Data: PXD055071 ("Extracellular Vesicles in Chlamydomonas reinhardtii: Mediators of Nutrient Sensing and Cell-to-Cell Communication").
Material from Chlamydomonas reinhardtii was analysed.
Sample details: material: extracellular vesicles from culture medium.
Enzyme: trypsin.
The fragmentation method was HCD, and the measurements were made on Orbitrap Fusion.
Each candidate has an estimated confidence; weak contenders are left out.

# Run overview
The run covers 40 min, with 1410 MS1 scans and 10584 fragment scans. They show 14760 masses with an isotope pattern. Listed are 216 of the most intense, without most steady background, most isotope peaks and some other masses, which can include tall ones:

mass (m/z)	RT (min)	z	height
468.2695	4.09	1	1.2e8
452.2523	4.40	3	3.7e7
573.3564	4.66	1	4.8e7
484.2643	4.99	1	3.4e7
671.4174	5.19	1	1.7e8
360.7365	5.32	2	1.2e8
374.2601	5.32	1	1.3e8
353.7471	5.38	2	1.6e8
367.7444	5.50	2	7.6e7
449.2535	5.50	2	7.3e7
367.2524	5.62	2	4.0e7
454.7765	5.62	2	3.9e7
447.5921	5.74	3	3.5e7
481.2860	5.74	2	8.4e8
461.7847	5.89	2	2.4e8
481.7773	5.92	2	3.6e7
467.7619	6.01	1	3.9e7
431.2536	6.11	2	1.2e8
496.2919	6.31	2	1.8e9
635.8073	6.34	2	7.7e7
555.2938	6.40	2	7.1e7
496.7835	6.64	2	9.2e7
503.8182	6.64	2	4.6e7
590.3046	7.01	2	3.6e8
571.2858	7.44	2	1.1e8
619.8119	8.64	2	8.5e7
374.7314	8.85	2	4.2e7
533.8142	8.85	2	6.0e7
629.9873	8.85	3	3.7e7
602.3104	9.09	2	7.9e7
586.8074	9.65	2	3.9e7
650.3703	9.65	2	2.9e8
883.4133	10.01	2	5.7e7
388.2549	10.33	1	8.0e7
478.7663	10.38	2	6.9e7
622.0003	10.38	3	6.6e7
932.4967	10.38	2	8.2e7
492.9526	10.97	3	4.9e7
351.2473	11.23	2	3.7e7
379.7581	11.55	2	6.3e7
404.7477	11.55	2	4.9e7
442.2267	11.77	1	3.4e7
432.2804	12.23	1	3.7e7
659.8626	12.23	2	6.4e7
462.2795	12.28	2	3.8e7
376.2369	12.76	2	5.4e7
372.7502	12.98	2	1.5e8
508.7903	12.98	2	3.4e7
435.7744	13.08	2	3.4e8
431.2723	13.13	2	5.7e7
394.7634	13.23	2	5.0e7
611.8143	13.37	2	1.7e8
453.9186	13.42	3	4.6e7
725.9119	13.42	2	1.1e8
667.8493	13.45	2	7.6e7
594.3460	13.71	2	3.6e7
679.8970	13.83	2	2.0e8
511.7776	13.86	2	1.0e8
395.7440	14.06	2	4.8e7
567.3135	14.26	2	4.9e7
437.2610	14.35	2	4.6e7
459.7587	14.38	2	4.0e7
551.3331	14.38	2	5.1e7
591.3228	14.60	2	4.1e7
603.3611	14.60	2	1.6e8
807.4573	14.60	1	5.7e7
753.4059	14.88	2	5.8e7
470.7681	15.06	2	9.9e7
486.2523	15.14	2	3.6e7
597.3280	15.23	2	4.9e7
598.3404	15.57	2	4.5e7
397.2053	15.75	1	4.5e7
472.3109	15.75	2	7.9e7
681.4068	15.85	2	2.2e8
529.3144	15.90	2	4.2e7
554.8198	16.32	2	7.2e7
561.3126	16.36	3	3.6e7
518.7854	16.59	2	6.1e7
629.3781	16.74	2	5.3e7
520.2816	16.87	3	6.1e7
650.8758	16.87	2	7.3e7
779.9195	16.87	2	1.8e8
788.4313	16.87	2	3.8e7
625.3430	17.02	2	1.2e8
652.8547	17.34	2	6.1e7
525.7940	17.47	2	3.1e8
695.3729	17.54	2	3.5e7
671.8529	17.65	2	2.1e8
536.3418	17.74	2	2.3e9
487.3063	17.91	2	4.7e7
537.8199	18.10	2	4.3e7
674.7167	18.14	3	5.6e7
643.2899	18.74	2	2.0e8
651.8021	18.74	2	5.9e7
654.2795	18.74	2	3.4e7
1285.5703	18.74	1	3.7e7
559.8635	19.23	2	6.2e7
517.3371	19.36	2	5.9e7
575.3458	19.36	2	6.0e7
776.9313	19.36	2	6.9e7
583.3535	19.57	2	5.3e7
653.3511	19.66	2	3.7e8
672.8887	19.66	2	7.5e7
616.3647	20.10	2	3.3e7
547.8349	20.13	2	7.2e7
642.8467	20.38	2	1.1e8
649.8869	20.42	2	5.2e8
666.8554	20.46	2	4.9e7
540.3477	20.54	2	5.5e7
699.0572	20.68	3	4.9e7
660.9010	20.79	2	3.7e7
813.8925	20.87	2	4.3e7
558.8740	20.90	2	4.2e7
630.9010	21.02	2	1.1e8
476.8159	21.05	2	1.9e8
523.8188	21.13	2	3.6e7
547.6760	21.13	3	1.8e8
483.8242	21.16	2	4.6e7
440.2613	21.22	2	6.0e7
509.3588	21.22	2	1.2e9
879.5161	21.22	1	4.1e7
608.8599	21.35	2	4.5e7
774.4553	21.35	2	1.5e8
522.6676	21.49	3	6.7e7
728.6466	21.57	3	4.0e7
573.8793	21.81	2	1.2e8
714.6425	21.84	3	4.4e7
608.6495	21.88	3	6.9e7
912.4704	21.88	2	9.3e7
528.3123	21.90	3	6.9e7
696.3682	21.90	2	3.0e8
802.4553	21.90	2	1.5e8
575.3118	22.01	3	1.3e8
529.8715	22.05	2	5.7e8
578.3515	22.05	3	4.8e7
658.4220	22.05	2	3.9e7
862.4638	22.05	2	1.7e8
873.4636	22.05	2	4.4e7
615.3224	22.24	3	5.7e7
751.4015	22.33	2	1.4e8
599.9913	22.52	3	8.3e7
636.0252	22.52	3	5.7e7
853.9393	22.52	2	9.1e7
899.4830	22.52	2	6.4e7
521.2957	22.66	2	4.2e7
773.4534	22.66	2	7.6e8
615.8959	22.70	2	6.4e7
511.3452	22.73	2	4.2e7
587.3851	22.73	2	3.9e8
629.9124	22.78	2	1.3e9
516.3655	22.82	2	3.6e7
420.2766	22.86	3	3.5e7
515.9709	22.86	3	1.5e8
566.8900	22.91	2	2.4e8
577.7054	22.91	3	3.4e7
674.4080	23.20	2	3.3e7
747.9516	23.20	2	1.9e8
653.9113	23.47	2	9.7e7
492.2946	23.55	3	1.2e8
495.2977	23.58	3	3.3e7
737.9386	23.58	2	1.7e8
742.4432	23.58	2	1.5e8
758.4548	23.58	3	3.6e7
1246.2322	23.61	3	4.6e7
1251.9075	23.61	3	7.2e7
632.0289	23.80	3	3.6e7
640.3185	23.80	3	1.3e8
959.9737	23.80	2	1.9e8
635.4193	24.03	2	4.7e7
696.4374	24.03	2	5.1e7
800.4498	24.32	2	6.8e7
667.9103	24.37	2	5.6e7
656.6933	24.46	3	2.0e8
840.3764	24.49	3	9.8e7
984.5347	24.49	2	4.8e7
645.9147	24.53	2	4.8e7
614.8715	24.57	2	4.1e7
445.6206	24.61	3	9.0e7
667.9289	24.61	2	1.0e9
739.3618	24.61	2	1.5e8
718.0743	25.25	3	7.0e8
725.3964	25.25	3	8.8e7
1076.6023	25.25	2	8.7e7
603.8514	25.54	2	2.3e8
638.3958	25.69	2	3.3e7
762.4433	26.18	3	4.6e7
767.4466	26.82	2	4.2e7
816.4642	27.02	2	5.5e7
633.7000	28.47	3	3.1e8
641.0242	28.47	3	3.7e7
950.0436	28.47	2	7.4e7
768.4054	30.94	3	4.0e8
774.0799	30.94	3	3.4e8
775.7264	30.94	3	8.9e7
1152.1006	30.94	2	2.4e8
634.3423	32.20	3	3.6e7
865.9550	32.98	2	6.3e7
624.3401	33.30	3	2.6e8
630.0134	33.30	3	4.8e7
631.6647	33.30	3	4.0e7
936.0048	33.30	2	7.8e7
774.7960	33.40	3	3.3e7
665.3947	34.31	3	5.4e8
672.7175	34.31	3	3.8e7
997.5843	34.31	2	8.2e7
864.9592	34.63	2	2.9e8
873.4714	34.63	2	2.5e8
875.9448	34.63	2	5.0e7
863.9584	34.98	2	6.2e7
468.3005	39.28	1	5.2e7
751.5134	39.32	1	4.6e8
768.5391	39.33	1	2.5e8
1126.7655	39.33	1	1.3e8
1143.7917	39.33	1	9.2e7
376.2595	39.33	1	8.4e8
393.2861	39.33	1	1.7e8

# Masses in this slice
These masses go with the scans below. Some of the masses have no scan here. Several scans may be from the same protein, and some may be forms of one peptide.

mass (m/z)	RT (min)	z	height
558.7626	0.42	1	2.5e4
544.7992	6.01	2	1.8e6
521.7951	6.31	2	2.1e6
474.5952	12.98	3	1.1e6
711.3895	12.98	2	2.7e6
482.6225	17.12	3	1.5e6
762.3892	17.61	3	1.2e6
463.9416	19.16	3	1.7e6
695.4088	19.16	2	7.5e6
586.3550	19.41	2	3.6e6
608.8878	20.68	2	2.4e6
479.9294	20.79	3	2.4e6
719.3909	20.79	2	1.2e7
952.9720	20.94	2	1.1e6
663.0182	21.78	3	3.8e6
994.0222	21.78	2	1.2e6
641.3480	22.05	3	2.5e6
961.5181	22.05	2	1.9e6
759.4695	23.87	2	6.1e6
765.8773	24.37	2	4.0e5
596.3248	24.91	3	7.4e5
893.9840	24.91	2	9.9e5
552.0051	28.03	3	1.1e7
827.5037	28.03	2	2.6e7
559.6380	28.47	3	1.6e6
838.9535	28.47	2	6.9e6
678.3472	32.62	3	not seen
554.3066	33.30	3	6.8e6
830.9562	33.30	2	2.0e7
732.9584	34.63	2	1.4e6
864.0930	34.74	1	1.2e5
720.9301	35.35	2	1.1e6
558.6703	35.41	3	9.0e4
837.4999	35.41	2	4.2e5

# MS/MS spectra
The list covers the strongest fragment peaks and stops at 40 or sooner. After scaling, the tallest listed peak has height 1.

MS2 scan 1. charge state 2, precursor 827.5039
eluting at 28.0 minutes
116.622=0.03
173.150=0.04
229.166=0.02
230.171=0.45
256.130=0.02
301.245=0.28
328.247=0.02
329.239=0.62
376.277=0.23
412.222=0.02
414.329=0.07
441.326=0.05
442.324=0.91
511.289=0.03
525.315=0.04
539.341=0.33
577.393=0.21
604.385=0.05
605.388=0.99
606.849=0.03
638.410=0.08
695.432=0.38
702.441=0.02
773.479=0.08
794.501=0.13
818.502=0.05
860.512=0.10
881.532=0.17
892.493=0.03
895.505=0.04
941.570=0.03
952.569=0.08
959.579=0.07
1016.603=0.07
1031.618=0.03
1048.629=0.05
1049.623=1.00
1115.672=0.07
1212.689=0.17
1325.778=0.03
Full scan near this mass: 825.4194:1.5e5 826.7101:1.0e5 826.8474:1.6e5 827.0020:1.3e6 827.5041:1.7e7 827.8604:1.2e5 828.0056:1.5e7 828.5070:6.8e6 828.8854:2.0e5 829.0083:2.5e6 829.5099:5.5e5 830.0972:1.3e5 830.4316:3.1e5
Matched peaks:
ion	m/z
y1	376.28
y2	539.34
y3	638.41
y4	695.43
y5	794.50
y6	881.53
y7	952.57
y8	1049.62
y8^2	525.32
y9	1212.69
y9^2	606.85
y10	1325.78
b1	329.24
b2	442.32
b3	605.39
b4	702.44
b5	773.48
b6	860.51
b7	959.58
b8	1016.60
b9	1115.67
y8-H2O	1031.62
b7-H2O	941.57
a1	301.25
a2	414.33
a3	577.39
precursor-H2O^2	818.50
int(PAS)	256.13
int(PASVG)	412.22
int(PASVGV)	511.29
tag ion	230.17
ID: [TMT6plex]-VLYPASVGVYK[TMT6plex] (99%)
From: Flagellar associated protein (CHLRE_02g077750v5, A0A2K3E094)

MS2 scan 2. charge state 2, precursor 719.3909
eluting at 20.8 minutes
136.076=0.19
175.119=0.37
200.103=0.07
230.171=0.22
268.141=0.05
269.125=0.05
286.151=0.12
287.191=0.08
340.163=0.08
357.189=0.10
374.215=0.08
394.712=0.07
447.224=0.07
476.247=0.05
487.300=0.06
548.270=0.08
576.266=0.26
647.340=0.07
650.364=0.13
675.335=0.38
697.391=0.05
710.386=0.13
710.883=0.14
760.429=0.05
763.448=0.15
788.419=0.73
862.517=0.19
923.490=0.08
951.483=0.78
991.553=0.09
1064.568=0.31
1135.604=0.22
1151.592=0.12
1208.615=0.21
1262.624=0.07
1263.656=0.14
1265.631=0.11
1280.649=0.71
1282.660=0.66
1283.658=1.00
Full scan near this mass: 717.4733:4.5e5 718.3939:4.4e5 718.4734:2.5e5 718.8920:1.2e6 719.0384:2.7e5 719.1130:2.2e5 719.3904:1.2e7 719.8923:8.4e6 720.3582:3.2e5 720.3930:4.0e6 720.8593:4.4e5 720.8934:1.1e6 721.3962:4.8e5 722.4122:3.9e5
Matched peaks:
ion	m/z
y1	175.12
y3	374.22
y4	487.30
y5	650.36
y6	763.45
y7	862.52
y8	991.55
y9	1151.59
b1	287.19
b2	447.22
b3	576.27
b4	675.34
b5	788.42
b6	951.48
b7	1064.57
b8	1135.60
b9	1263.66
y2-NH3	286.15
y3-NH3	357.19
a3	548.27
a4	647.34
a5	760.43
a6	923.49
precursor-H2O^2	710.39
precursor-NH3^2	710.88
int(AQ)	200.10
imm Y	136.08
tag ion	230.17
ID: [TMT6plex]-GC[Carbamidomethyl]EVLYIAQR (99%)
From: Uncharacterized protein (CHLRE_01g010400v5, A8HP72)

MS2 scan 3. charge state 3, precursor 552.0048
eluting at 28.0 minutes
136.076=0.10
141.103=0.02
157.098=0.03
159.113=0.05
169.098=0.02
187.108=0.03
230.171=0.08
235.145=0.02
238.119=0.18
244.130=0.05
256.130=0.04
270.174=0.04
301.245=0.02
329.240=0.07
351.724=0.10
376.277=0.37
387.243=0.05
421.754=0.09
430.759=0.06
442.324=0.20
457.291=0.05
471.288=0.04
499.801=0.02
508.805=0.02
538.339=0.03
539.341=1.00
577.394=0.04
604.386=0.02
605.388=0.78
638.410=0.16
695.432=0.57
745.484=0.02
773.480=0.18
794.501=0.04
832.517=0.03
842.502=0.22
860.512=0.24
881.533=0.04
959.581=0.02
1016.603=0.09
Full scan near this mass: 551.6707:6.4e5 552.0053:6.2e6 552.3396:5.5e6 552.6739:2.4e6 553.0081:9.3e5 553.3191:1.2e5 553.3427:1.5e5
The same neutral mass as scan 1, in a different charge state and at about the same time. Shared peaks include that scan's b7, b8, y1, y2, y3, y4, y5 and y6.
Matched peaks:
ion	m/z
y1	376.28
y2	539.34
y2^2	270.17
y3	638.41
y4	695.43
y5	794.50
y6	881.53
b1	329.24
b2	442.32
b3	605.39
b5	773.48
b6	860.51
b7	959.58
b8	1016.60
b6-H2O	842.50
a1	301.25
a3	577.39
a5	745.48
a6	832.52
int(PA-CO)	141.10
int(VG)	157.10
int(SV-CO)	159.11
int(PA)	169.10
int(SV)	187.11
int(PAS-H2O)	238.12
int(SVG)	244.13
int(PAS)	256.13
imm Y	136.08
tag ion	230.17
ID: [TMT6plex]-VLYPASVGVYK[TMT6plex] (99%)
From: Flagellar associated protein (CHLRE_02g077750v5, A0A2K3E094)

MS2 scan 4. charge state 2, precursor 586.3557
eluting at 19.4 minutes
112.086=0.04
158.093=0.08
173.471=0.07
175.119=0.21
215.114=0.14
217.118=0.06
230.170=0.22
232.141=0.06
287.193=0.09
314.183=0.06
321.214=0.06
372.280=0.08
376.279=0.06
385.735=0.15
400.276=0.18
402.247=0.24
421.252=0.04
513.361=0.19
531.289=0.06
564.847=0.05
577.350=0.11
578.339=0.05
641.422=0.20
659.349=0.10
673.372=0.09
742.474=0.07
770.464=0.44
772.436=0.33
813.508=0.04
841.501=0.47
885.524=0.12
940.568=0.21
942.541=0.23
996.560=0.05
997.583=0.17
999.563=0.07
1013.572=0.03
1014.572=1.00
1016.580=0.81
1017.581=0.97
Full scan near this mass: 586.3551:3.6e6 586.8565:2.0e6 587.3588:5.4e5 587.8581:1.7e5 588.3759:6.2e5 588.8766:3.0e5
Matched peaks:
ion	m/z
y1	175.12
y2	232.14
y4	402.25
y5	531.29
y6	659.35
y7	772.44
y8	885.52
b1	287.19
b2	400.28
b3	513.36
b4	641.42
b5	770.46
b6	841.50
b7	940.57
b8	997.58
y1-NH3	158.09
y2-NH3	215.11
y3-NH3	314.18
a2	372.28
a6	813.51
precursor-H2O^2	577.35
imm R-NH3	112.09
tag ion	230.17
ID: [TMT6plex]-GILQEAVGR (99%)
From: Alpha-amylase (CHLRE_08g362450v5, A0A2K3DGK5)

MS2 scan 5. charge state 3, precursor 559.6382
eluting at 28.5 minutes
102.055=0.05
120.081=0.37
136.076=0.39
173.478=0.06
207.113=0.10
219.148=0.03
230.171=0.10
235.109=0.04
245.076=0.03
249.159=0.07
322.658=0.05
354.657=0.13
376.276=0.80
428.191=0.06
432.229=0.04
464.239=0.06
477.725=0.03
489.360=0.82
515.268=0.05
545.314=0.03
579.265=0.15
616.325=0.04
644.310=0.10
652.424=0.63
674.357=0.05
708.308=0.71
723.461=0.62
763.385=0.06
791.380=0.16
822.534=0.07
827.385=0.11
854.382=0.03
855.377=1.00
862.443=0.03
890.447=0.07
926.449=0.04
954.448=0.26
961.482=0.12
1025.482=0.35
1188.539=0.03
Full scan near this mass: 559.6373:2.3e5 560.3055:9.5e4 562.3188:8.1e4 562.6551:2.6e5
Matched peaks:
ion	m/z
y1	376.28
y2	489.36
y3	652.42
y4	723.46
y5	822.53
b2	464.24
b3	579.27
b4	708.31
b5	855.38
b6	954.45
b7	1025.48
b8	1188.54
b3-CH4SO	515.27
b4-CH4SO	644.31
b5-CH4SO	791.38
b6-CH4SO	890.45
b7-CH4SO	961.48
a5	827.39
a6	926.45
int(AY-CO)	207.11
int(AY)	235.11
int(DE)	245.08
imm E	102.06
imm F	120.08
imm Y	136.08
tag ion	230.17
ID: [TMT6plex]-SM[Oxidation]DEFVAYLK[TMT6plex] (99%)
From: Uncharacterized protein (CHLRE_01g010400v5, A8HP72)

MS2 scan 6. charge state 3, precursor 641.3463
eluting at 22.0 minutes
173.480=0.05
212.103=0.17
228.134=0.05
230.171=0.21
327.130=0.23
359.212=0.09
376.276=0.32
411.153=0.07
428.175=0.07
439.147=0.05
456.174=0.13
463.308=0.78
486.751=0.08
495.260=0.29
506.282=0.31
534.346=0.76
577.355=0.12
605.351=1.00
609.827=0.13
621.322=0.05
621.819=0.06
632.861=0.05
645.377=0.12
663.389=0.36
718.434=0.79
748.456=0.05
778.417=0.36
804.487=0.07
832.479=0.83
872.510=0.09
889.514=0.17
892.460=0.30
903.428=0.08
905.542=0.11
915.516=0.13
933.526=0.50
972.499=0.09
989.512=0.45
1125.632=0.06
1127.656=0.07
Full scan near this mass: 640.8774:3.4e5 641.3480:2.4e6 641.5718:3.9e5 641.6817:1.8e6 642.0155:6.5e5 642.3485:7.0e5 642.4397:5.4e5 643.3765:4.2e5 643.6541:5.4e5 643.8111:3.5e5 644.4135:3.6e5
Matched peaks:
ion	m/z
y1	376.28
y2	463.31
y3	534.35
y4	663.39
y5	778.42
y6	892.46
y7	989.51
y7^2	495.26
b1	359.21
b2	506.28
b3	605.35
b4	718.43
b5	832.48
b6	933.53
y4-H2O	645.38
y7-NH3^2	486.75
b6-H2O	915.52
a3	577.36
a5	804.49
int(PN)	212.10
int(IN)	228.13
int(PND)	327.13
int(TPND)	428.18
int(PNDE)	456.17
tag ion	230.17
ID: [TMT6plex]-EFVINTPNDEASK[TMT6plex] (99%)
From: Acyl-coenzyme A oxidase (CHLRE_16g687350v5, A0A2K3CUM5)

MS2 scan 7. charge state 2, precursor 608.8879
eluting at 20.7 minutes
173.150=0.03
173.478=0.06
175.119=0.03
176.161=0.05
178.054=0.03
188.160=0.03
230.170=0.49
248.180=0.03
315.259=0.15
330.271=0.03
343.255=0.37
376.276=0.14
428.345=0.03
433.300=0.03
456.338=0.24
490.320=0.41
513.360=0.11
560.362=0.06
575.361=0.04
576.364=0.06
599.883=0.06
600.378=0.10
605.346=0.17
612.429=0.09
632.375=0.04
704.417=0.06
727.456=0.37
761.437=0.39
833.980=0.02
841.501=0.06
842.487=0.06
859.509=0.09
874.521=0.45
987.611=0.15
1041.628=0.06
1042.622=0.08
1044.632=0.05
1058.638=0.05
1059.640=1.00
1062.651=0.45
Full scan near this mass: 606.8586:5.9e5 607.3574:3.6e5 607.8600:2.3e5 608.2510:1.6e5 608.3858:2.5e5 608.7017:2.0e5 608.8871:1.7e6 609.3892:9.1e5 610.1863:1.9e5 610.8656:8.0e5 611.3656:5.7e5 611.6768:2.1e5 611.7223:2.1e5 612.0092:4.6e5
Matched peaks:
ion	m/z
y1	376.28
y2	490.32
y3	605.35
y4	704.42
y5	761.44
y6	874.52
b1	343.26
b2	456.34
b3	513.36
b4	612.43
b5	727.46
b6	841.50
a1	315.26
a2	428.35
precursor-H2O^2	599.88
precursor-NH3^2	600.38
tag ion	230.17
ID: [TMT6plex]-LLGVDNK[TMT6plex] (99%)
From: Uncharacterized protein (CHLRE_05g242400v5, A8I547)

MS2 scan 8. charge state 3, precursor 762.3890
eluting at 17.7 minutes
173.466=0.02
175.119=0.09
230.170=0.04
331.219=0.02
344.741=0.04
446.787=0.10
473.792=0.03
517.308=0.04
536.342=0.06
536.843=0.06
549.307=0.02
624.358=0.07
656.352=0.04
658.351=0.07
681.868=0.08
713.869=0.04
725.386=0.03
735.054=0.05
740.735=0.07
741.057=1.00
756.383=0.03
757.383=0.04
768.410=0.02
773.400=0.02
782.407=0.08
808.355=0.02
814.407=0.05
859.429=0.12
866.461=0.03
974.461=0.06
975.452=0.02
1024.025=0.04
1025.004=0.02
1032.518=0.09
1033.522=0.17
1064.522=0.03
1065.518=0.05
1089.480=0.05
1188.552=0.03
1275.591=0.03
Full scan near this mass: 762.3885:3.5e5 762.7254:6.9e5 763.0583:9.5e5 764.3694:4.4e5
Matched peaks:
ion	m/z
y1	175.12
y6	658.35
y8	859.43
y9	974.46
y10	1089.48
y11	1188.55
y12	1275.59
b5^2	549.31
b7^2	656.35
b8^2	713.87
b9^2	757.38
b10^2	814.41
a1	331.22
precursor-CH4SO^3	741.06
precursor-H2O^3	756.38
tag ion	230.17
ID: [TMT6plex]-EK[TMT6plex]M[Oxidation]FSVDDSNPALSDR (99%)
From: Intraflagellar transport protein 121 (CHLRE_11g475000v5, A8JFR3)

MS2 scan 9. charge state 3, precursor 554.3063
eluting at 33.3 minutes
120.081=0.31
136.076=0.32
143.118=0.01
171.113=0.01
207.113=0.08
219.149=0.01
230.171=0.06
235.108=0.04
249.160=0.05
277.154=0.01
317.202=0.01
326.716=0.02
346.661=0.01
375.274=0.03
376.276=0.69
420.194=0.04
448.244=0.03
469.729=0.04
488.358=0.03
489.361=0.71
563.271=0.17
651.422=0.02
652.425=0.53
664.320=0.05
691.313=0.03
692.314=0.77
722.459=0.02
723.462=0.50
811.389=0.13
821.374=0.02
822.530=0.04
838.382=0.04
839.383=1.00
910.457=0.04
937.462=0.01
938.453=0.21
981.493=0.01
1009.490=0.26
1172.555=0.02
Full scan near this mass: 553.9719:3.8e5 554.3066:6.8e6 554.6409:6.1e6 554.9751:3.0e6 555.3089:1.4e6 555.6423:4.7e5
Against scan 5, the neutral mass is about 16.00 Da lighter. Recurring here: scan 5's y1, y2, y3, y4 and y5. Moved by the same mass: that scan's b2 to 448.24, b3 to 563.27, b4 to 692.31, b5 to 839.38, b6 to 938.45.
Matched peaks:
ion	m/z
y1	376.28
y2	489.36
y3	652.43
y3^2	326.72
y4	723.46
y5	822.53
b1	317.20
b2	448.24
b3	563.27
b4	692.31
b5	839.38
b6	938.45
b7	1009.49
b8	1172.56
b5-H2O	821.37
a4	664.32
a5	811.39
a6	910.46
a7	981.49
int(VA-CO)	143.12
int(VA)	171.11
int(AY-CO)	207.11
int(AY)	235.11
int(YL-CO)	249.16
int(YL)	277.15
imm F	120.08
imm Y	136.08
tag ion	230.17
ID: [TMT6plex]-SMDEFVAYLK[TMT6plex] (99%)
From: Uncharacterized protein (CHLRE_01g010400v5, A8HP72)

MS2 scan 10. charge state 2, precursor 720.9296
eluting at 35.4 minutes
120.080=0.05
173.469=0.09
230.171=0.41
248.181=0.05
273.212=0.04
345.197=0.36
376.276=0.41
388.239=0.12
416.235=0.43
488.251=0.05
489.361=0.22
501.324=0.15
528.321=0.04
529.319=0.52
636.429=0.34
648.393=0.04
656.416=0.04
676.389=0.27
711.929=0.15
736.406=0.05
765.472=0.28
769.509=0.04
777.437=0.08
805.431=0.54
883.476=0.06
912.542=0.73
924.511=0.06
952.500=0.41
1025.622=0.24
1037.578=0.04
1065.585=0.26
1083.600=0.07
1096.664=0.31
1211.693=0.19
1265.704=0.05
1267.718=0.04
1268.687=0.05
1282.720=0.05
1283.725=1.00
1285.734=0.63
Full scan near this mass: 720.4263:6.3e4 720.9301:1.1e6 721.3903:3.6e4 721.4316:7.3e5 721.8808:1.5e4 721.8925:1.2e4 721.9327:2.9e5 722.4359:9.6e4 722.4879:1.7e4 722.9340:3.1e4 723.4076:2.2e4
Matched peaks:
ion	m/z
y1	376.28
y2	489.36
y3	636.43
y4	765.47
y5	912.54
y6	1025.62
y7	1096.66
b1	345.20
b2	416.24
b3	529.32
b4	676.39
b5	805.43
b6	952.50
b7	1065.59
a2	388.24
a3	501.32
a4	648.39
a5	777.44
a6	924.51
precursor-H2O^2	711.93
imm F	120.08
tag ion	230.17
ID: [TMT6plex]-DAIFEFLK[TMT6plex] (99%)
From: Acyl-coenzyme A oxidase (CHLRE_16g687350v5, A0A2K3CUM5)

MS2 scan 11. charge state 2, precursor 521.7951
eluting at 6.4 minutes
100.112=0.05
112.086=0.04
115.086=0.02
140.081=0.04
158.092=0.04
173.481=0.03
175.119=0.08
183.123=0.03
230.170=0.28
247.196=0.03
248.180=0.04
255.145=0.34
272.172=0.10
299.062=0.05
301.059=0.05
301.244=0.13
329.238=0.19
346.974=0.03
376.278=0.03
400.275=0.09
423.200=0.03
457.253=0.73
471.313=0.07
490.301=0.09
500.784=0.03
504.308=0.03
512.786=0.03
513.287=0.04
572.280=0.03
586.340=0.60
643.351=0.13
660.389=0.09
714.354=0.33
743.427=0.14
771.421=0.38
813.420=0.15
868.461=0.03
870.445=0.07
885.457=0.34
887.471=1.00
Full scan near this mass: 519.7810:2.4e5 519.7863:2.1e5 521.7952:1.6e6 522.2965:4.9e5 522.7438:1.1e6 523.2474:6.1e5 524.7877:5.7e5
Matched peaks:
ion	m/z
y1	175.12
y2	272.17
y4	457.25
y5	572.28
y7	714.35
b1	329.24
b2	400.28
b3	471.31
b4	586.34
b6	771.42
y1-NH3	158.09
y2-NH3	255.15
a1	301.24
a6	743.43
precursor-H2O^2	512.79
precursor-NH3^2	513.29
imm R-NH3	112.09
tag ion	230.17
ID: [TMT6plex]-VAADGQPR (99%)
From: Flagellar associated protein (CHLRE_02g077750v5, A0A2K3E094)

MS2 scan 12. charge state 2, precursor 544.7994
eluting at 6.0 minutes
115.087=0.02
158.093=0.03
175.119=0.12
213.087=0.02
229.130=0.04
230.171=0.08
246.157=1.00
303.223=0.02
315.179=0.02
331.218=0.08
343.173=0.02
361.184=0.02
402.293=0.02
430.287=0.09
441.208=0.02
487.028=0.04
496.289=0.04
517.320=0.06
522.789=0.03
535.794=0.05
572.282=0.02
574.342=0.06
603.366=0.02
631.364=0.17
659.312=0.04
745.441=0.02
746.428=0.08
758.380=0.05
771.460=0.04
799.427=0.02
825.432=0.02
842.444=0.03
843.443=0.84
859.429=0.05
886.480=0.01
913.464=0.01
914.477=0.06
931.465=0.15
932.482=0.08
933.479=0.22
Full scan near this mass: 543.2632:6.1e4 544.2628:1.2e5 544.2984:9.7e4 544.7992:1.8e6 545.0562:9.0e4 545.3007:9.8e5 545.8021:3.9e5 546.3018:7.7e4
Matched peaks: no assignments
ID: no reliable match

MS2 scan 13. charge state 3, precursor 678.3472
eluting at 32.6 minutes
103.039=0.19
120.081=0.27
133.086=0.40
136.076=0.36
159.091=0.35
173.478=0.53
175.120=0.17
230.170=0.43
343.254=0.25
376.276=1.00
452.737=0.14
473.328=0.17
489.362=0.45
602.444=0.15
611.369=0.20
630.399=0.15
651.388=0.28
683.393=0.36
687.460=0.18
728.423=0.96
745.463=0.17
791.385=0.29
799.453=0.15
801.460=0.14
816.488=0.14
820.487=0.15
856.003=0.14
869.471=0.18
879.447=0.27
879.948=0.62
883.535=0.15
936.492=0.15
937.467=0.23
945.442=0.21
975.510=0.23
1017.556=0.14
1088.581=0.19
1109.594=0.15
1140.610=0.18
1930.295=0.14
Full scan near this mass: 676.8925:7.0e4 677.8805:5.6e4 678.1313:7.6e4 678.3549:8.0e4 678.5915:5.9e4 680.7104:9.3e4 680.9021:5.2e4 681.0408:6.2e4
Matched peaks:
ion	m/z
y1	175.12
y8	945.44
b5	791.39
b7	975.51
b8	1088.58
imm W	159.09
tag ion	230.17
ID: [TMT6plex]-ELGM[Oxidation]DLALVEWSPDGR (90%)
From: Intraflagellar transport protein 121 (CHLRE_11g475000v5, A8JFR3)

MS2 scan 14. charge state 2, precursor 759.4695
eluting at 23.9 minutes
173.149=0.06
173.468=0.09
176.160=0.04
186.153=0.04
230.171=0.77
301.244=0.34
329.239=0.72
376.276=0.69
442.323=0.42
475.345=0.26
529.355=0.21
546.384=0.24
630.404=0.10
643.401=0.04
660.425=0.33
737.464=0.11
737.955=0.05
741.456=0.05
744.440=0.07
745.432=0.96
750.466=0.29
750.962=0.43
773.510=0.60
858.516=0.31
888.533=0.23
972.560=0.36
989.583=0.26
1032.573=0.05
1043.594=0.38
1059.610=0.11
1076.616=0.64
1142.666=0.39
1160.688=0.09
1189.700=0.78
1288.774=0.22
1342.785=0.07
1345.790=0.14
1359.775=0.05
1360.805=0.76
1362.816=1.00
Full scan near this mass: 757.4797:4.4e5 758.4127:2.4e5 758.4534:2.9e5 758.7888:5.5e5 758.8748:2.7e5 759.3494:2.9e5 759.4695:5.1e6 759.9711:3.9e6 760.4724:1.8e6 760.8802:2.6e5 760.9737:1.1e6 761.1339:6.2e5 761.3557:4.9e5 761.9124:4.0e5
Matched peaks:
ion	m/z
y1	376.28
y2	475.35
y3	546.38
y4	660.43
y5	773.51
y6	888.53
y7	989.58
y8	1076.62
y9	1189.70
b1	329.24
b2	442.32
b3	529.36
b4	630.40
b5	745.43
b6	858.52
b7	972.56
b8	1043.59
b9	1142.67
y4-NH3	643.40
a1	301.24
precursor-H2O^2	750.47
precursor-NH3^2	750.96
tag ion	230.17
ID: [TMT6plex]-VLSTDINAVK[TMT6plex] (99%)
From: Intraflagellar transport protein 121 (CHLRE_11g475000v5, A8JFR3)

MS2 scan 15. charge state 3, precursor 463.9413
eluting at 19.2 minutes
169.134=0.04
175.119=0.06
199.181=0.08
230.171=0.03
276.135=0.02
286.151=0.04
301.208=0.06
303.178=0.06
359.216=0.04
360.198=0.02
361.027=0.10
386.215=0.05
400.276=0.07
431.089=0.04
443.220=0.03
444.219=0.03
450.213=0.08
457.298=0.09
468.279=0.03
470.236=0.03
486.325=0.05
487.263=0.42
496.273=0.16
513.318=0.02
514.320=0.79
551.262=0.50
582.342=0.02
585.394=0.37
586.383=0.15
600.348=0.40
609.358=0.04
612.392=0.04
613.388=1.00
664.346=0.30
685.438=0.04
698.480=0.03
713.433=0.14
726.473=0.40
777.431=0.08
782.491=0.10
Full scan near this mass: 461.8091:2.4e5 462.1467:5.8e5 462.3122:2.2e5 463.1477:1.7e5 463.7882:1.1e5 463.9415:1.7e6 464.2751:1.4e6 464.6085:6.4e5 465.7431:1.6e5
Matched peaks:
ion	m/z
y1	175.12
y2	303.18
y3	450.21
y4	551.26
y4^2	276.14
y5	664.35
y6	777.43
b1	301.21
b2	400.28
b3	457.30
b4	514.32
b5	613.39
b6	726.47
y2-NH3	286.15
y3-CH4SO	386.22
y5-CH4SO	600.35
y6-CH4SO	713.43
y9-NH3^2	487.26
a4	486.33
a5	585.39
a6	698.48
tag ion	230.17
ID: [TMT6plex]-AVGGVLITM[Oxidation]QR (99%)
From: Flagellar associated protein (CHLRE_02g077750v5, A0A2K3E094)

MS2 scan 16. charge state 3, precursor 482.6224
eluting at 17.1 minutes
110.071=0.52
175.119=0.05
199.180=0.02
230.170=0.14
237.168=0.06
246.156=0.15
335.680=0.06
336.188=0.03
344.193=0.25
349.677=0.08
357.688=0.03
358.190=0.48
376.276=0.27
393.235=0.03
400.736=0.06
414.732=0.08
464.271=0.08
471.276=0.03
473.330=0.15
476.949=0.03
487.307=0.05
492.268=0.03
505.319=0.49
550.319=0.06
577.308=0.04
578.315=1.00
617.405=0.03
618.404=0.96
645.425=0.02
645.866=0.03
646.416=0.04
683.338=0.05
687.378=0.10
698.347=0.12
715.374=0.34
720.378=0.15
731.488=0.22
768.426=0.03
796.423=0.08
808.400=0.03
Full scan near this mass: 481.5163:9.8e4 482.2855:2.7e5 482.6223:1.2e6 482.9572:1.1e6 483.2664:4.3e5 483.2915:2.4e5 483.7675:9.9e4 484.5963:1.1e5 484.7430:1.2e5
Matched peaks:
ion	m/z
y1	376.28
y2	505.32
y3	618.40
y4	731.49
b1	393.24
b2	464.27
b3	578.32
b4	715.37
b4^2	358.19
b5^2	414.73
b6^2	471.28
y2-H2O	487.31
b4-NH3	698.35
b4-NH3^2	349.68
a3	550.32
a4	687.38
precursor-NH3^3	476.95
imm H	110.07
tag ion	230.17
ID: [TMT6plex]-YANHLLEK[TMT6plex] (99%)
From: Intraflagellar transport protein 121 (CHLRE_11g475000v5, A8JFR3)

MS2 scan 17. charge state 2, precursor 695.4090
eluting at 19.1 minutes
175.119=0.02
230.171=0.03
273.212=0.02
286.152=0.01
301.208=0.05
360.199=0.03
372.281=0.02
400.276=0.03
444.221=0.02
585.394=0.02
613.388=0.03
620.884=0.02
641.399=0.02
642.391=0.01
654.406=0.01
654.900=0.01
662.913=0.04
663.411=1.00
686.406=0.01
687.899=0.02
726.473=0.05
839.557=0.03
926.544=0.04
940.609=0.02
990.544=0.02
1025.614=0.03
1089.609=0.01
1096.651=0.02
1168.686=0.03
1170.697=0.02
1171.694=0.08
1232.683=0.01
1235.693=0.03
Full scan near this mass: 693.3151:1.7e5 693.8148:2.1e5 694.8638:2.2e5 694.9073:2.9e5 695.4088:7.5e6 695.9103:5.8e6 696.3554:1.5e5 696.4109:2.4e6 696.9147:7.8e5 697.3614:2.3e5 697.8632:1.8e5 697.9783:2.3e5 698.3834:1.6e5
Same neutral mass as scan 15, at another charge and at about the same time. The peaks in common include scan 15's b1, b2, b5, b6 and y1.
Matched peaks:
ion	m/z
y1	175.12
y9	990.54
y10	1089.61
b1	301.21
b2	400.28
b5	613.39
b6	726.47
b7	839.56
b8	940.61
y2-NH3	286.15
y9-CH4SO	926.54
y10-CH4SO	1025.61
a1	273.21
a2	372.28
a5	585.39
precursor-CH4SO^2	663.41
precursor-H2O^2	686.41
tag ion	230.17
ID: [TMT6plex]-AVGGVLITM[Oxidation]QR (99%)
From: Flagellar associated protein (CHLRE_02g077750v5, A0A2K3E094)

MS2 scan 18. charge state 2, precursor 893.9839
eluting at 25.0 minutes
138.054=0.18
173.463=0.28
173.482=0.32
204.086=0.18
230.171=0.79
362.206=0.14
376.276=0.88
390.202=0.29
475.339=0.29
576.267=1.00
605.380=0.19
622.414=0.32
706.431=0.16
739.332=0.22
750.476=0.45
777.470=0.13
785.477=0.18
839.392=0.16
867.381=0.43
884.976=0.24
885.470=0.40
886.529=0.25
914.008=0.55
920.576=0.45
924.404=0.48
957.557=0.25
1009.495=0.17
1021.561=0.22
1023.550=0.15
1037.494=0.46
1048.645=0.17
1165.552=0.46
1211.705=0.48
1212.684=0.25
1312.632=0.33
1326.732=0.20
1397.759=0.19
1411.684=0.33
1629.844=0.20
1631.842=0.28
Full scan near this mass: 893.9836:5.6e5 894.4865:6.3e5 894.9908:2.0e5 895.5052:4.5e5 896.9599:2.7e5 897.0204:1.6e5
Matched peaks:
ion	m/z
y1	376.28
y2	475.34
y3	622.41
y4	750.48
y6	920.58
y7	1048.65
y8	1211.71
y9	1326.73
y10	1397.76
b1	390.20
b3	576.27
b4	739.33
b5	867.38
b6	924.40
b7	1037.49
b8	1165.55
b9	1312.63
b10	1411.68
y3-NH3	605.38
a1	362.21
a5	839.39
a7	1009.50
precursor-H2O^2	884.98
precursor-NH3^2	885.47
tag ion	230.17
ID: [TMT6plex]-C[Carbamidomethyl]ADYQGIQFVK[TMT6plex] (99%)
From: Intraflagellar transport protein 121 (CHLRE_11g475000v5, A8JFR3)

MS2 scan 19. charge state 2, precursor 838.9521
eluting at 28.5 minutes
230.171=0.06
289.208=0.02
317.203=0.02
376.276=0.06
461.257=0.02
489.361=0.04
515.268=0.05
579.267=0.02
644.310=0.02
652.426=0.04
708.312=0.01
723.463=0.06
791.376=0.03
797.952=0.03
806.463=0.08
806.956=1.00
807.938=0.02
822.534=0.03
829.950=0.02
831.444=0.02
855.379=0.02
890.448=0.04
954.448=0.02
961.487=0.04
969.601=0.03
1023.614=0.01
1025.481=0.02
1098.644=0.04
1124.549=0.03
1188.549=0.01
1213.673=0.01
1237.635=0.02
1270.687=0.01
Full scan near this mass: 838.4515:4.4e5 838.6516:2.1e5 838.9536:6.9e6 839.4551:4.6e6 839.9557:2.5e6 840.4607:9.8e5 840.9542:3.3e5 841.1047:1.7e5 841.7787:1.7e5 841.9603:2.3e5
Same neutral mass as scan 5, in a different charge state and at about the same time. Recurring here: that scan's b6, b7, b8, y1, y2, y3, y4 and y5.
Matched peaks:
ion	m/z
y1	376.28
y2	489.36
y3	652.43
y4	723.46
y5	822.53
y6	969.60
y7	1098.64
y8	1213.67
b1	317.20
b3	579.27
b4	708.31
b5	855.38
b6	954.45
b7	1025.48
b8	1188.55
b3-CH4SO	515.27
b4-CH4SO	644.31
b5-CH4SO	791.38
b6-CH4SO	890.45
b7-CH4SO	961.49
b8-CH4SO	1124.55
b9-CH4SO	1237.64
a1	289.21
precursor-CH4SO^2	806.96
precursor-H2O^2	829.95
tag ion	230.17
ID: [TMT6plex]-SM[Oxidation]DEFVAYLK[TMT6plex] (99%)
From: Uncharacterized protein (CHLRE_01g010400v5, A8HP72)

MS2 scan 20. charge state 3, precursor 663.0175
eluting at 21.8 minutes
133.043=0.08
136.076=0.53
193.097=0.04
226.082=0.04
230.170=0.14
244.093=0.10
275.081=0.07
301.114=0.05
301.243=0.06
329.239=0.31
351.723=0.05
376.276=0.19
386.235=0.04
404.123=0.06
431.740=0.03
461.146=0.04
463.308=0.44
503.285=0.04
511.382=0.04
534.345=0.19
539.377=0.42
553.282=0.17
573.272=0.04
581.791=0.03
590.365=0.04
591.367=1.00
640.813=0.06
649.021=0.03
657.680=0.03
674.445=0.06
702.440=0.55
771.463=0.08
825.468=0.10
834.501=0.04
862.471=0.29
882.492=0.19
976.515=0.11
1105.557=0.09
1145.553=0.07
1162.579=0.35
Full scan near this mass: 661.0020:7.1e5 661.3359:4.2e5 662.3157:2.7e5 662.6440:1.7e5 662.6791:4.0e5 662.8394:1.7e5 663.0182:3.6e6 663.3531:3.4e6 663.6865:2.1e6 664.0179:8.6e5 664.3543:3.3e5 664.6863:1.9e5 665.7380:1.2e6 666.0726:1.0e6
Matched peaks:
ion	m/z
y1	376.28
y2	463.31
y3	534.35
y4	591.37
y6	825.47
y7	882.49
b1	329.24
b3	539.38
b4	702.44
b5	862.47
b6	976.52
b7	1105.56
b8	1162.58
b8-NH3	1145.55
a1	301.24
a3	511.38
a4	674.45
int(NE-H2O)	226.08
int(NE)	244.09
int(C[Carbamidomethyl]N)	275.08
int(NEG)	301.11
int(C[Carbamidomethyl]NE)	404.12
int(C[Carbamidomethyl]NEG)	461.15
imm C(cam)	133.04
imm Y	136.08
tag ion	230.17
ID: [TMT6plex]-VPLYC[Carbamidomethyl]NEGYAGASK[TMT6plex] (99%)
From: Intraflagellar transport protein 121 (CHLRE_11g475000v5, A8JFR3)

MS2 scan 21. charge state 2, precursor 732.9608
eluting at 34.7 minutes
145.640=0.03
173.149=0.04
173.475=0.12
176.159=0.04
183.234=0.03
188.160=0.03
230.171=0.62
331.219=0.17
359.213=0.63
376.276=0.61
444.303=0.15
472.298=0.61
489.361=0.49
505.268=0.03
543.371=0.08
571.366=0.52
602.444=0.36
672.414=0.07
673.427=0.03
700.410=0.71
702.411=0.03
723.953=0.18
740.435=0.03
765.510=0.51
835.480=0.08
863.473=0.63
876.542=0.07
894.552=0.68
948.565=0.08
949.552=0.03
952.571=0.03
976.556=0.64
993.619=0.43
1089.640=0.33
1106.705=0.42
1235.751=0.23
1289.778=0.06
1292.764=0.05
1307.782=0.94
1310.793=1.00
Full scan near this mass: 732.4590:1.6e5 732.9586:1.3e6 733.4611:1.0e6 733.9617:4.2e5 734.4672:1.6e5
Matched peaks:
ion	m/z
y1	376.28
y2	489.36
y3	602.44
y4	765.51
y5	894.55
y6	993.62
y7	1106.71
b1	359.21
b2	472.30
b3	571.37
b4	700.41
b5	863.47
b6	976.56
b7	1089.64
y5-H2O	876.54
a1	331.22
a2	444.30
a3	543.37
a4	672.41
a5	835.48
a6	948.57
precursor-H2O^2	723.95
int(LVEY)	505.27
tag ion	230.17
ID: [TMT6plex]-ELVEYLLK[TMT6plex] (99%)
From: MHD2 domain-containing protein (CHLRE_11g467500v5, A0A2K3D823)

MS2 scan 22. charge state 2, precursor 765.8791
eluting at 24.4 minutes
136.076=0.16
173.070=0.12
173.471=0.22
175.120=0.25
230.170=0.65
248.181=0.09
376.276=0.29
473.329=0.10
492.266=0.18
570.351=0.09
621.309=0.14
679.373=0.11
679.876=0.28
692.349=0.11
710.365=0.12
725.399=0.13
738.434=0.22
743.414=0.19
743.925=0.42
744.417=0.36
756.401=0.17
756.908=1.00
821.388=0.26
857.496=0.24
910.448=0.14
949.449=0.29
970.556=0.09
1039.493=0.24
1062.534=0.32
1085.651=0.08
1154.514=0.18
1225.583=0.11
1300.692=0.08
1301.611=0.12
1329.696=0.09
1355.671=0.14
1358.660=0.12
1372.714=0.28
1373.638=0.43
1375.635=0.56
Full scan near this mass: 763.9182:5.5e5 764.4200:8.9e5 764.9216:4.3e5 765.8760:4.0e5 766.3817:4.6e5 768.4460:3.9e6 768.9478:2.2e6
Matched peaks:
ion	m/z
y1	175.12
y5	710.37
y7	910.45
y8	1039.49
y9	1154.51
b2	492.27
b3	621.31
b4	692.35
b5	821.39
b6	949.45
b7	1062.53
b8	1225.58
imm Y	136.08
tag ion	230.17
ID: [TMT6plex]-FDEAEQLYMR (99%)
From: Intraflagellar transport protein 121 (CHLRE_11g475000v5, A8JFR3)

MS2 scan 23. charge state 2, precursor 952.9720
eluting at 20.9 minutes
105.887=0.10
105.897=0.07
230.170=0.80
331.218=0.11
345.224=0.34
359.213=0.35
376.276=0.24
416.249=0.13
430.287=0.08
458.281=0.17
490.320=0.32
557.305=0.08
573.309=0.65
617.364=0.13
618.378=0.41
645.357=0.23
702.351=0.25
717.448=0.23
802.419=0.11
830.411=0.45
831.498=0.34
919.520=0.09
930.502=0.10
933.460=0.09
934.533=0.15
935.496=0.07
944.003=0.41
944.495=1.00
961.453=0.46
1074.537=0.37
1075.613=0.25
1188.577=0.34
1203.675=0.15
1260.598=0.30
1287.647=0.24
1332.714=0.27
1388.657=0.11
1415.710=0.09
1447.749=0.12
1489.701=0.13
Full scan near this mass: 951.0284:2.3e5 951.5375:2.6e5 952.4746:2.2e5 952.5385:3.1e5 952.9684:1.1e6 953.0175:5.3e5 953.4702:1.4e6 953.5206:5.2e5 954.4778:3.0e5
Matched peaks:
ion	m/z
y3	345.22
y5	557.31
y12	1260.60
y14	1388.66
y15	1489.70
b1	416.25
b4	645.36
a4	617.36
tag ion	230.17
ID: [TMT6plex]-WTGAPSNGNYAPDLGR (90%)
From: Flagellar associated protein (CHLRE_02g077750v5, A0A2K3E094)
Apparently also in the isolation window: [TMT6plex]-EVDEQMLNVQNK[TMT6plex], charge 2, m/z 953.02; its peaks: y1 376.28, b2 458.28, y2 490.32, b3 573.31, y3 618.38, b4 702.35, y4 717.45, b5 830.41, b6 961.45, b7 1074.54, y7 1075.61, b8 1188.58, y8 1203.68, b9 1287.65, y9 1332.71, b10 1415.71, y10 1447.75

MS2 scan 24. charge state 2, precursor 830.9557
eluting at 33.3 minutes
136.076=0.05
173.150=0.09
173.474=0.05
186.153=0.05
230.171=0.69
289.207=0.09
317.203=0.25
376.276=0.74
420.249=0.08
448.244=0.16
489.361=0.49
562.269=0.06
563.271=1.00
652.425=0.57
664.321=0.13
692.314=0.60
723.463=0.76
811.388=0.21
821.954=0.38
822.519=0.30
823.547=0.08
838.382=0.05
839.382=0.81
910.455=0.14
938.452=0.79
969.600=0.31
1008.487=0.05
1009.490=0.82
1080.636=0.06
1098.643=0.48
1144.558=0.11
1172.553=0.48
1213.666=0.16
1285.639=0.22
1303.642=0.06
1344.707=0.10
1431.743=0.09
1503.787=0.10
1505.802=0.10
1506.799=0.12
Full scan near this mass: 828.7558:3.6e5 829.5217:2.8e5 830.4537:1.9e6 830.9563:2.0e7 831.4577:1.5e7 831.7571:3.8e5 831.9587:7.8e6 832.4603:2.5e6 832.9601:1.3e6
The same neutral mass as scan 9, at another charge and at about the same time. Recurring here: that scan's b5, b6, b7, b8, y1, y2, y3 and y4.
Matched peaks:
ion	m/z
y1	376.28
y2	489.36
y3	652.43
y4	723.46
y6	969.60
y7	1098.64
y8	1213.67
y9	1344.71
b1	317.20
b2	448.24
b3	563.27
b4	692.31
b5	839.38
b6	938.45
b7	1009.49
b8	1172.55
b9	1285.64
y7-H2O	1080.64
a1	289.21
a2	420.25
a4	664.32
a5	811.39
a6	910.46
a8	1144.56
precursor-H2O^2	821.95
imm Y	136.08
tag ion	230.17
ID: [TMT6plex]-SMDEFVAYLK[TMT6plex] (99%)
From: Uncharacterized protein (CHLRE_01g010400v5, A8HP72)

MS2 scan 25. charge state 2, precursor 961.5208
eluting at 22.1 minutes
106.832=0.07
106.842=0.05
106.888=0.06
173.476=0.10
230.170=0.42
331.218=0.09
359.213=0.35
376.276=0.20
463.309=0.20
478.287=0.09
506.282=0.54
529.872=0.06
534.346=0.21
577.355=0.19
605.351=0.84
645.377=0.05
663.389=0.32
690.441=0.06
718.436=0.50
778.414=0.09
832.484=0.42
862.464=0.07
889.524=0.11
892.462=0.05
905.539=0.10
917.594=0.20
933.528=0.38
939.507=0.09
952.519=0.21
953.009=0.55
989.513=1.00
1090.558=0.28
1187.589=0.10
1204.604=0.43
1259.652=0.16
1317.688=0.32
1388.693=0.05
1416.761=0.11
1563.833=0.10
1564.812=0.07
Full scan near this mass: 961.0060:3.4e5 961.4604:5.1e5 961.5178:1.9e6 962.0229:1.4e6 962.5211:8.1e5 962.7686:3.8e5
The same neutral mass as scan 6, in a different charge state and at about the same time. Shared peaks include scan 6's b6, y1, y2, y3, y4, y5, y6 and y7.
Matched peaks:
ion	m/z
y1	376.28
y2	463.31
y3	534.35
y4	663.39
y5	778.41
y6	892.46
y7	989.51
y8	1090.56
y9	1204.60
y10	1317.69
y11	1416.76
y12	1563.83
b1	359.21
b2	506.28
b3	605.35
b4	718.44
b5	832.48
b6	933.53
b9	1259.65
b10	1388.69
y4-H2O	645.38
a1	331.22
a2	478.29
a3	577.36
a4	690.44
precursor-H2O^2	952.52
precursor-NH3^2	953.01
tag ion	230.17
ID: [TMT6plex]-EFVINTPNDEASK[TMT6plex] (99%)
From: Acyl-coenzyme A oxidase (CHLRE_16g687350v5, A0A2K3CUM5)

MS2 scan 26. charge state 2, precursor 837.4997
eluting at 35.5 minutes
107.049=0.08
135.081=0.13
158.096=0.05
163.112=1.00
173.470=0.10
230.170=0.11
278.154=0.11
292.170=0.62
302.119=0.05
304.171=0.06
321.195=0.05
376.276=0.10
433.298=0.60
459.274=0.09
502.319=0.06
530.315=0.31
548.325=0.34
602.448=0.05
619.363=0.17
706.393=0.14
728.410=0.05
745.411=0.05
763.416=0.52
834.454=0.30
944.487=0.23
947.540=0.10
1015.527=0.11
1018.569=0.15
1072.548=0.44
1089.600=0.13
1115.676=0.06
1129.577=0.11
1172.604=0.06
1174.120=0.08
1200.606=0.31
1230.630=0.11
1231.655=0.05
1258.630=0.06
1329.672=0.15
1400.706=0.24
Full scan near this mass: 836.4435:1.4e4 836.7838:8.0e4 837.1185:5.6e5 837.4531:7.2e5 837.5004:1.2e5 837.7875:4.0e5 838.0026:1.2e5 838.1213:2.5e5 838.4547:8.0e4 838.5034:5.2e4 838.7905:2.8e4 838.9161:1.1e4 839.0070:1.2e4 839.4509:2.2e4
Matched peaks:
ion	m/z
y1	376.28
y3	602.45
y8	1115.68
b8	1072.55
tag ion	230.17
ID: [TMT6plex]-TEVGPLMDLLK[TMT6plex] (90%)
From: MHD2 domain-containing protein (CHLRE_11g467500v5, A0A2K3D823)

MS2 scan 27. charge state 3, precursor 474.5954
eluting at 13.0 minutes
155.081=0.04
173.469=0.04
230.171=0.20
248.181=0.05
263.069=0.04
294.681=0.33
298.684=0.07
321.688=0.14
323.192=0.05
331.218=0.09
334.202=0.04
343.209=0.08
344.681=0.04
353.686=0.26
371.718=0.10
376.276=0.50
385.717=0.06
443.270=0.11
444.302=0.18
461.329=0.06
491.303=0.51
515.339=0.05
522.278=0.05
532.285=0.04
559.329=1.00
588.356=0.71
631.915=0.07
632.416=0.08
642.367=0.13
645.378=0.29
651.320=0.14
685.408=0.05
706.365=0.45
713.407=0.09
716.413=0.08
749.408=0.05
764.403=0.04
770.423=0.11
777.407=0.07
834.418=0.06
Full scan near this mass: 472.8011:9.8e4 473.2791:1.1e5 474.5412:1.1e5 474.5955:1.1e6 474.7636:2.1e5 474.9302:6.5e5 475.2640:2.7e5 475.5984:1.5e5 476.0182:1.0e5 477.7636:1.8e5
Matched peaks:
ion	m/z
y1	376.28
y2	491.30
y3	588.36
y3^2	294.68
y4	645.38
y4^2	323.19
y5	716.41
b1	331.22
b2	444.30
b3	559.33
b4	706.37
b5	777.41
b6	834.42
b4-CH4SO	642.37
b5-CH4SO	713.41
b6-CH4SO	770.42
a5	749.41
int(GP)	155.08
int(DM[Oxidation])	263.07
tag ion	230.17
ID: [TMT6plex]-TLDM[Oxidation]AGPDK[TMT6plex] (99%)
From: Intraflagellar transport protein 121 (CHLRE_11g475000v5, A8JFR3)

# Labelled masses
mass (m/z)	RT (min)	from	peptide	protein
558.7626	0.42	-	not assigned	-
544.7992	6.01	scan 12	not assigned	-
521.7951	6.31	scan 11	[TMT6plex]-VAADGQPR	Flagellar associated protein (A0A2K3E094)
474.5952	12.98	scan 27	[TMT6plex]-TLDM[Oxidation]AGPDK[TMT6plex]	Intraflagellar transport protein 121 (A8JFR3)
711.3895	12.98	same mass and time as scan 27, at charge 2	[TMT6plex]-TLDM[Oxidation]AGPDK[TMT6plex]	Intraflagellar transport protein 121 (A8JFR3)
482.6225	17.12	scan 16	[TMT6plex]-YANHLLEK[TMT6plex]	Intraflagellar transport protein 121 (A8JFR3)
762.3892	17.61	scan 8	[TMT6plex]-EK[TMT6plex]M[Oxidation]FSVDDSNPALSDR	Intraflagellar transport protein 121 (A8JFR3)
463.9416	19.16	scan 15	[TMT6plex]-AVGGVLITM[Oxidation]QR	Flagellar associated protein (A0A2K3E094)
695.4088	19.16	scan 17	[TMT6plex]-AVGGVLITM[Oxidation]QR	Flagellar associated protein (A0A2K3E094)
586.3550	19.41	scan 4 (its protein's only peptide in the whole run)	[TMT6plex]-GILQEAVGR	Alpha-amylase (A0A2K3DGK5) (rests on one peptide)
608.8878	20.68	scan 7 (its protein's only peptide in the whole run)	[TMT6plex]-LLGVDNK[TMT6plex]	Uncharacterized protein (A8I547) (rests on one peptide)
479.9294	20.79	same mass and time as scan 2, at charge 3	[TMT6plex]-GC[Carbamidomethyl]EVLYIAQR	Uncharacterized protein (A8HP72)
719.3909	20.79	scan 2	[TMT6plex]-GC[Carbamidomethyl]EVLYIAQR	Uncharacterized protein (A8HP72)
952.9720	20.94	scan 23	[TMT6plex]-WTGAPSNGNYAPDLGR	Flagellar associated protein (A0A2K3E094)
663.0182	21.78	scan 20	[TMT6plex]-VPLYC[Carbamidomethyl]NEGYAGASK[TMT6plex]	Intraflagellar transport protein 121 (A8JFR3)
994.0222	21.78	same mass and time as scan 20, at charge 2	[TMT6plex]-VPLYC[Carbamidomethyl]NEGYAGASK[TMT6plex]	Intraflagellar transport protein 121 (A8JFR3)
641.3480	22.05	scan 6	[TMT6plex]-EFVINTPNDEASK[TMT6plex]	Acyl-coenzyme A oxidase (A0A2K3CUM5)
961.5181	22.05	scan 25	[TMT6plex]-EFVINTPNDEASK[TMT6plex]	Acyl-coenzyme A oxidase (A0A2K3CUM5)
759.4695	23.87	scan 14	[TMT6plex]-VLSTDINAVK[TMT6plex]	Intraflagellar transport protein 121 (A8JFR3)
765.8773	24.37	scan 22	[TMT6plex]-FDEAEQLYMR	Intraflagellar transport protein 121 (A8JFR3)
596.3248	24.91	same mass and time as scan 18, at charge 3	[TMT6plex]-C[Carbamidomethyl]ADYQGIQFVK[TMT6plex]	Intraflagellar transport protein 121 (A8JFR3)
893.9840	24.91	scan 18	[TMT6plex]-C[Carbamidomethyl]ADYQGIQFVK[TMT6plex]	Intraflagellar transport protein 121 (A8JFR3)
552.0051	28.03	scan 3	[TMT6plex]-VLYPASVGVYK[TMT6plex]	Flagellar associated protein (A0A2K3E094)
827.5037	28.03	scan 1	[TMT6plex]-VLYPASVGVYK[TMT6plex]	Flagellar associated protein (A0A2K3E094)
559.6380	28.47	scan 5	[TMT6plex]-SM[Oxidation]DEFVAYLK[TMT6plex]	Uncharacterized protein (A8HP72)
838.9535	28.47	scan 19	[TMT6plex]-SM[Oxidation]DEFVAYLK[TMT6plex]	Uncharacterized protein (A8HP72)
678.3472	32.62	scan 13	[TMT6plex]-ELGM[Oxidation]DLALVEWSPDGR	Intraflagellar transport protein 121 (A8JFR3)
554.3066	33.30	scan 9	[TMT6plex]-SMDEFVAYLK[TMT6plex]	Uncharacterized protein (A8HP72)
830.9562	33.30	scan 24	[TMT6plex]-SMDEFVAYLK[TMT6plex]	Uncharacterized protein (A8HP72)
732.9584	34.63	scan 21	[TMT6plex]-ELVEYLLK[TMT6plex]	MHD2 domain-containing protein (A0A2K3D823)
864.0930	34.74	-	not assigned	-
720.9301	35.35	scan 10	[TMT6plex]-DAIFEFLK[TMT6plex]	Acyl-coenzyme A oxidase (A0A2K3CUM5)
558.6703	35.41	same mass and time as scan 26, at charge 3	[TMT6plex]-TEVGPLMDLLK[TMT6plex]	MHD2 domain-containing protein (A0A2K3D823)
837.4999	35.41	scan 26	[TMT6plex]-TEVGPLMDLLK[TMT6plex]	MHD2 domain-containing protein (A0A2K3D823)

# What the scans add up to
- Scans 1, 3, 11, 15, 17 and 23: 4 peptides of Flagellar associated protein (CHLRE_02g077750v5, A0A2K3E094). These scans cover residues 64-71, 661-676, 724-734 and 755-765 of its 773 residues.
- Scans 2, 5, 9, 19 and 24: 2 peptides of Uncharacterized protein (CHLRE_01g010400v5, A8HP72). These scans cover residues 114-123 and 146-155 of its 187 residues.
- Scans 6, 10 and 25: 2 peptides of Acyl-coenzyme A oxidase (CHLRE_16g687350v5, A0A2K3CUM5). These scans cover residues 49-56 and 180-192 of its 632 residues.
- Scans 8, 13, 14, 16, 18, 20, 22 and 27: 8 peptides of Intraflagellar transport protein 121 (CHLRE_11g475000v5, A8JFR3). These scans cover residues 156-171, 195-208, 453-462, 468-483, 713-723, 745-754, 909-916 and 974-982 of its 1224 residues.
- Scans 21 and 26: 2 peptides of MHD2 domain-containing protein (CHLRE_11g467500v5, A0A2K3D823). These scans cover residues 15-22 and 1211-1221 of its 1274 residues.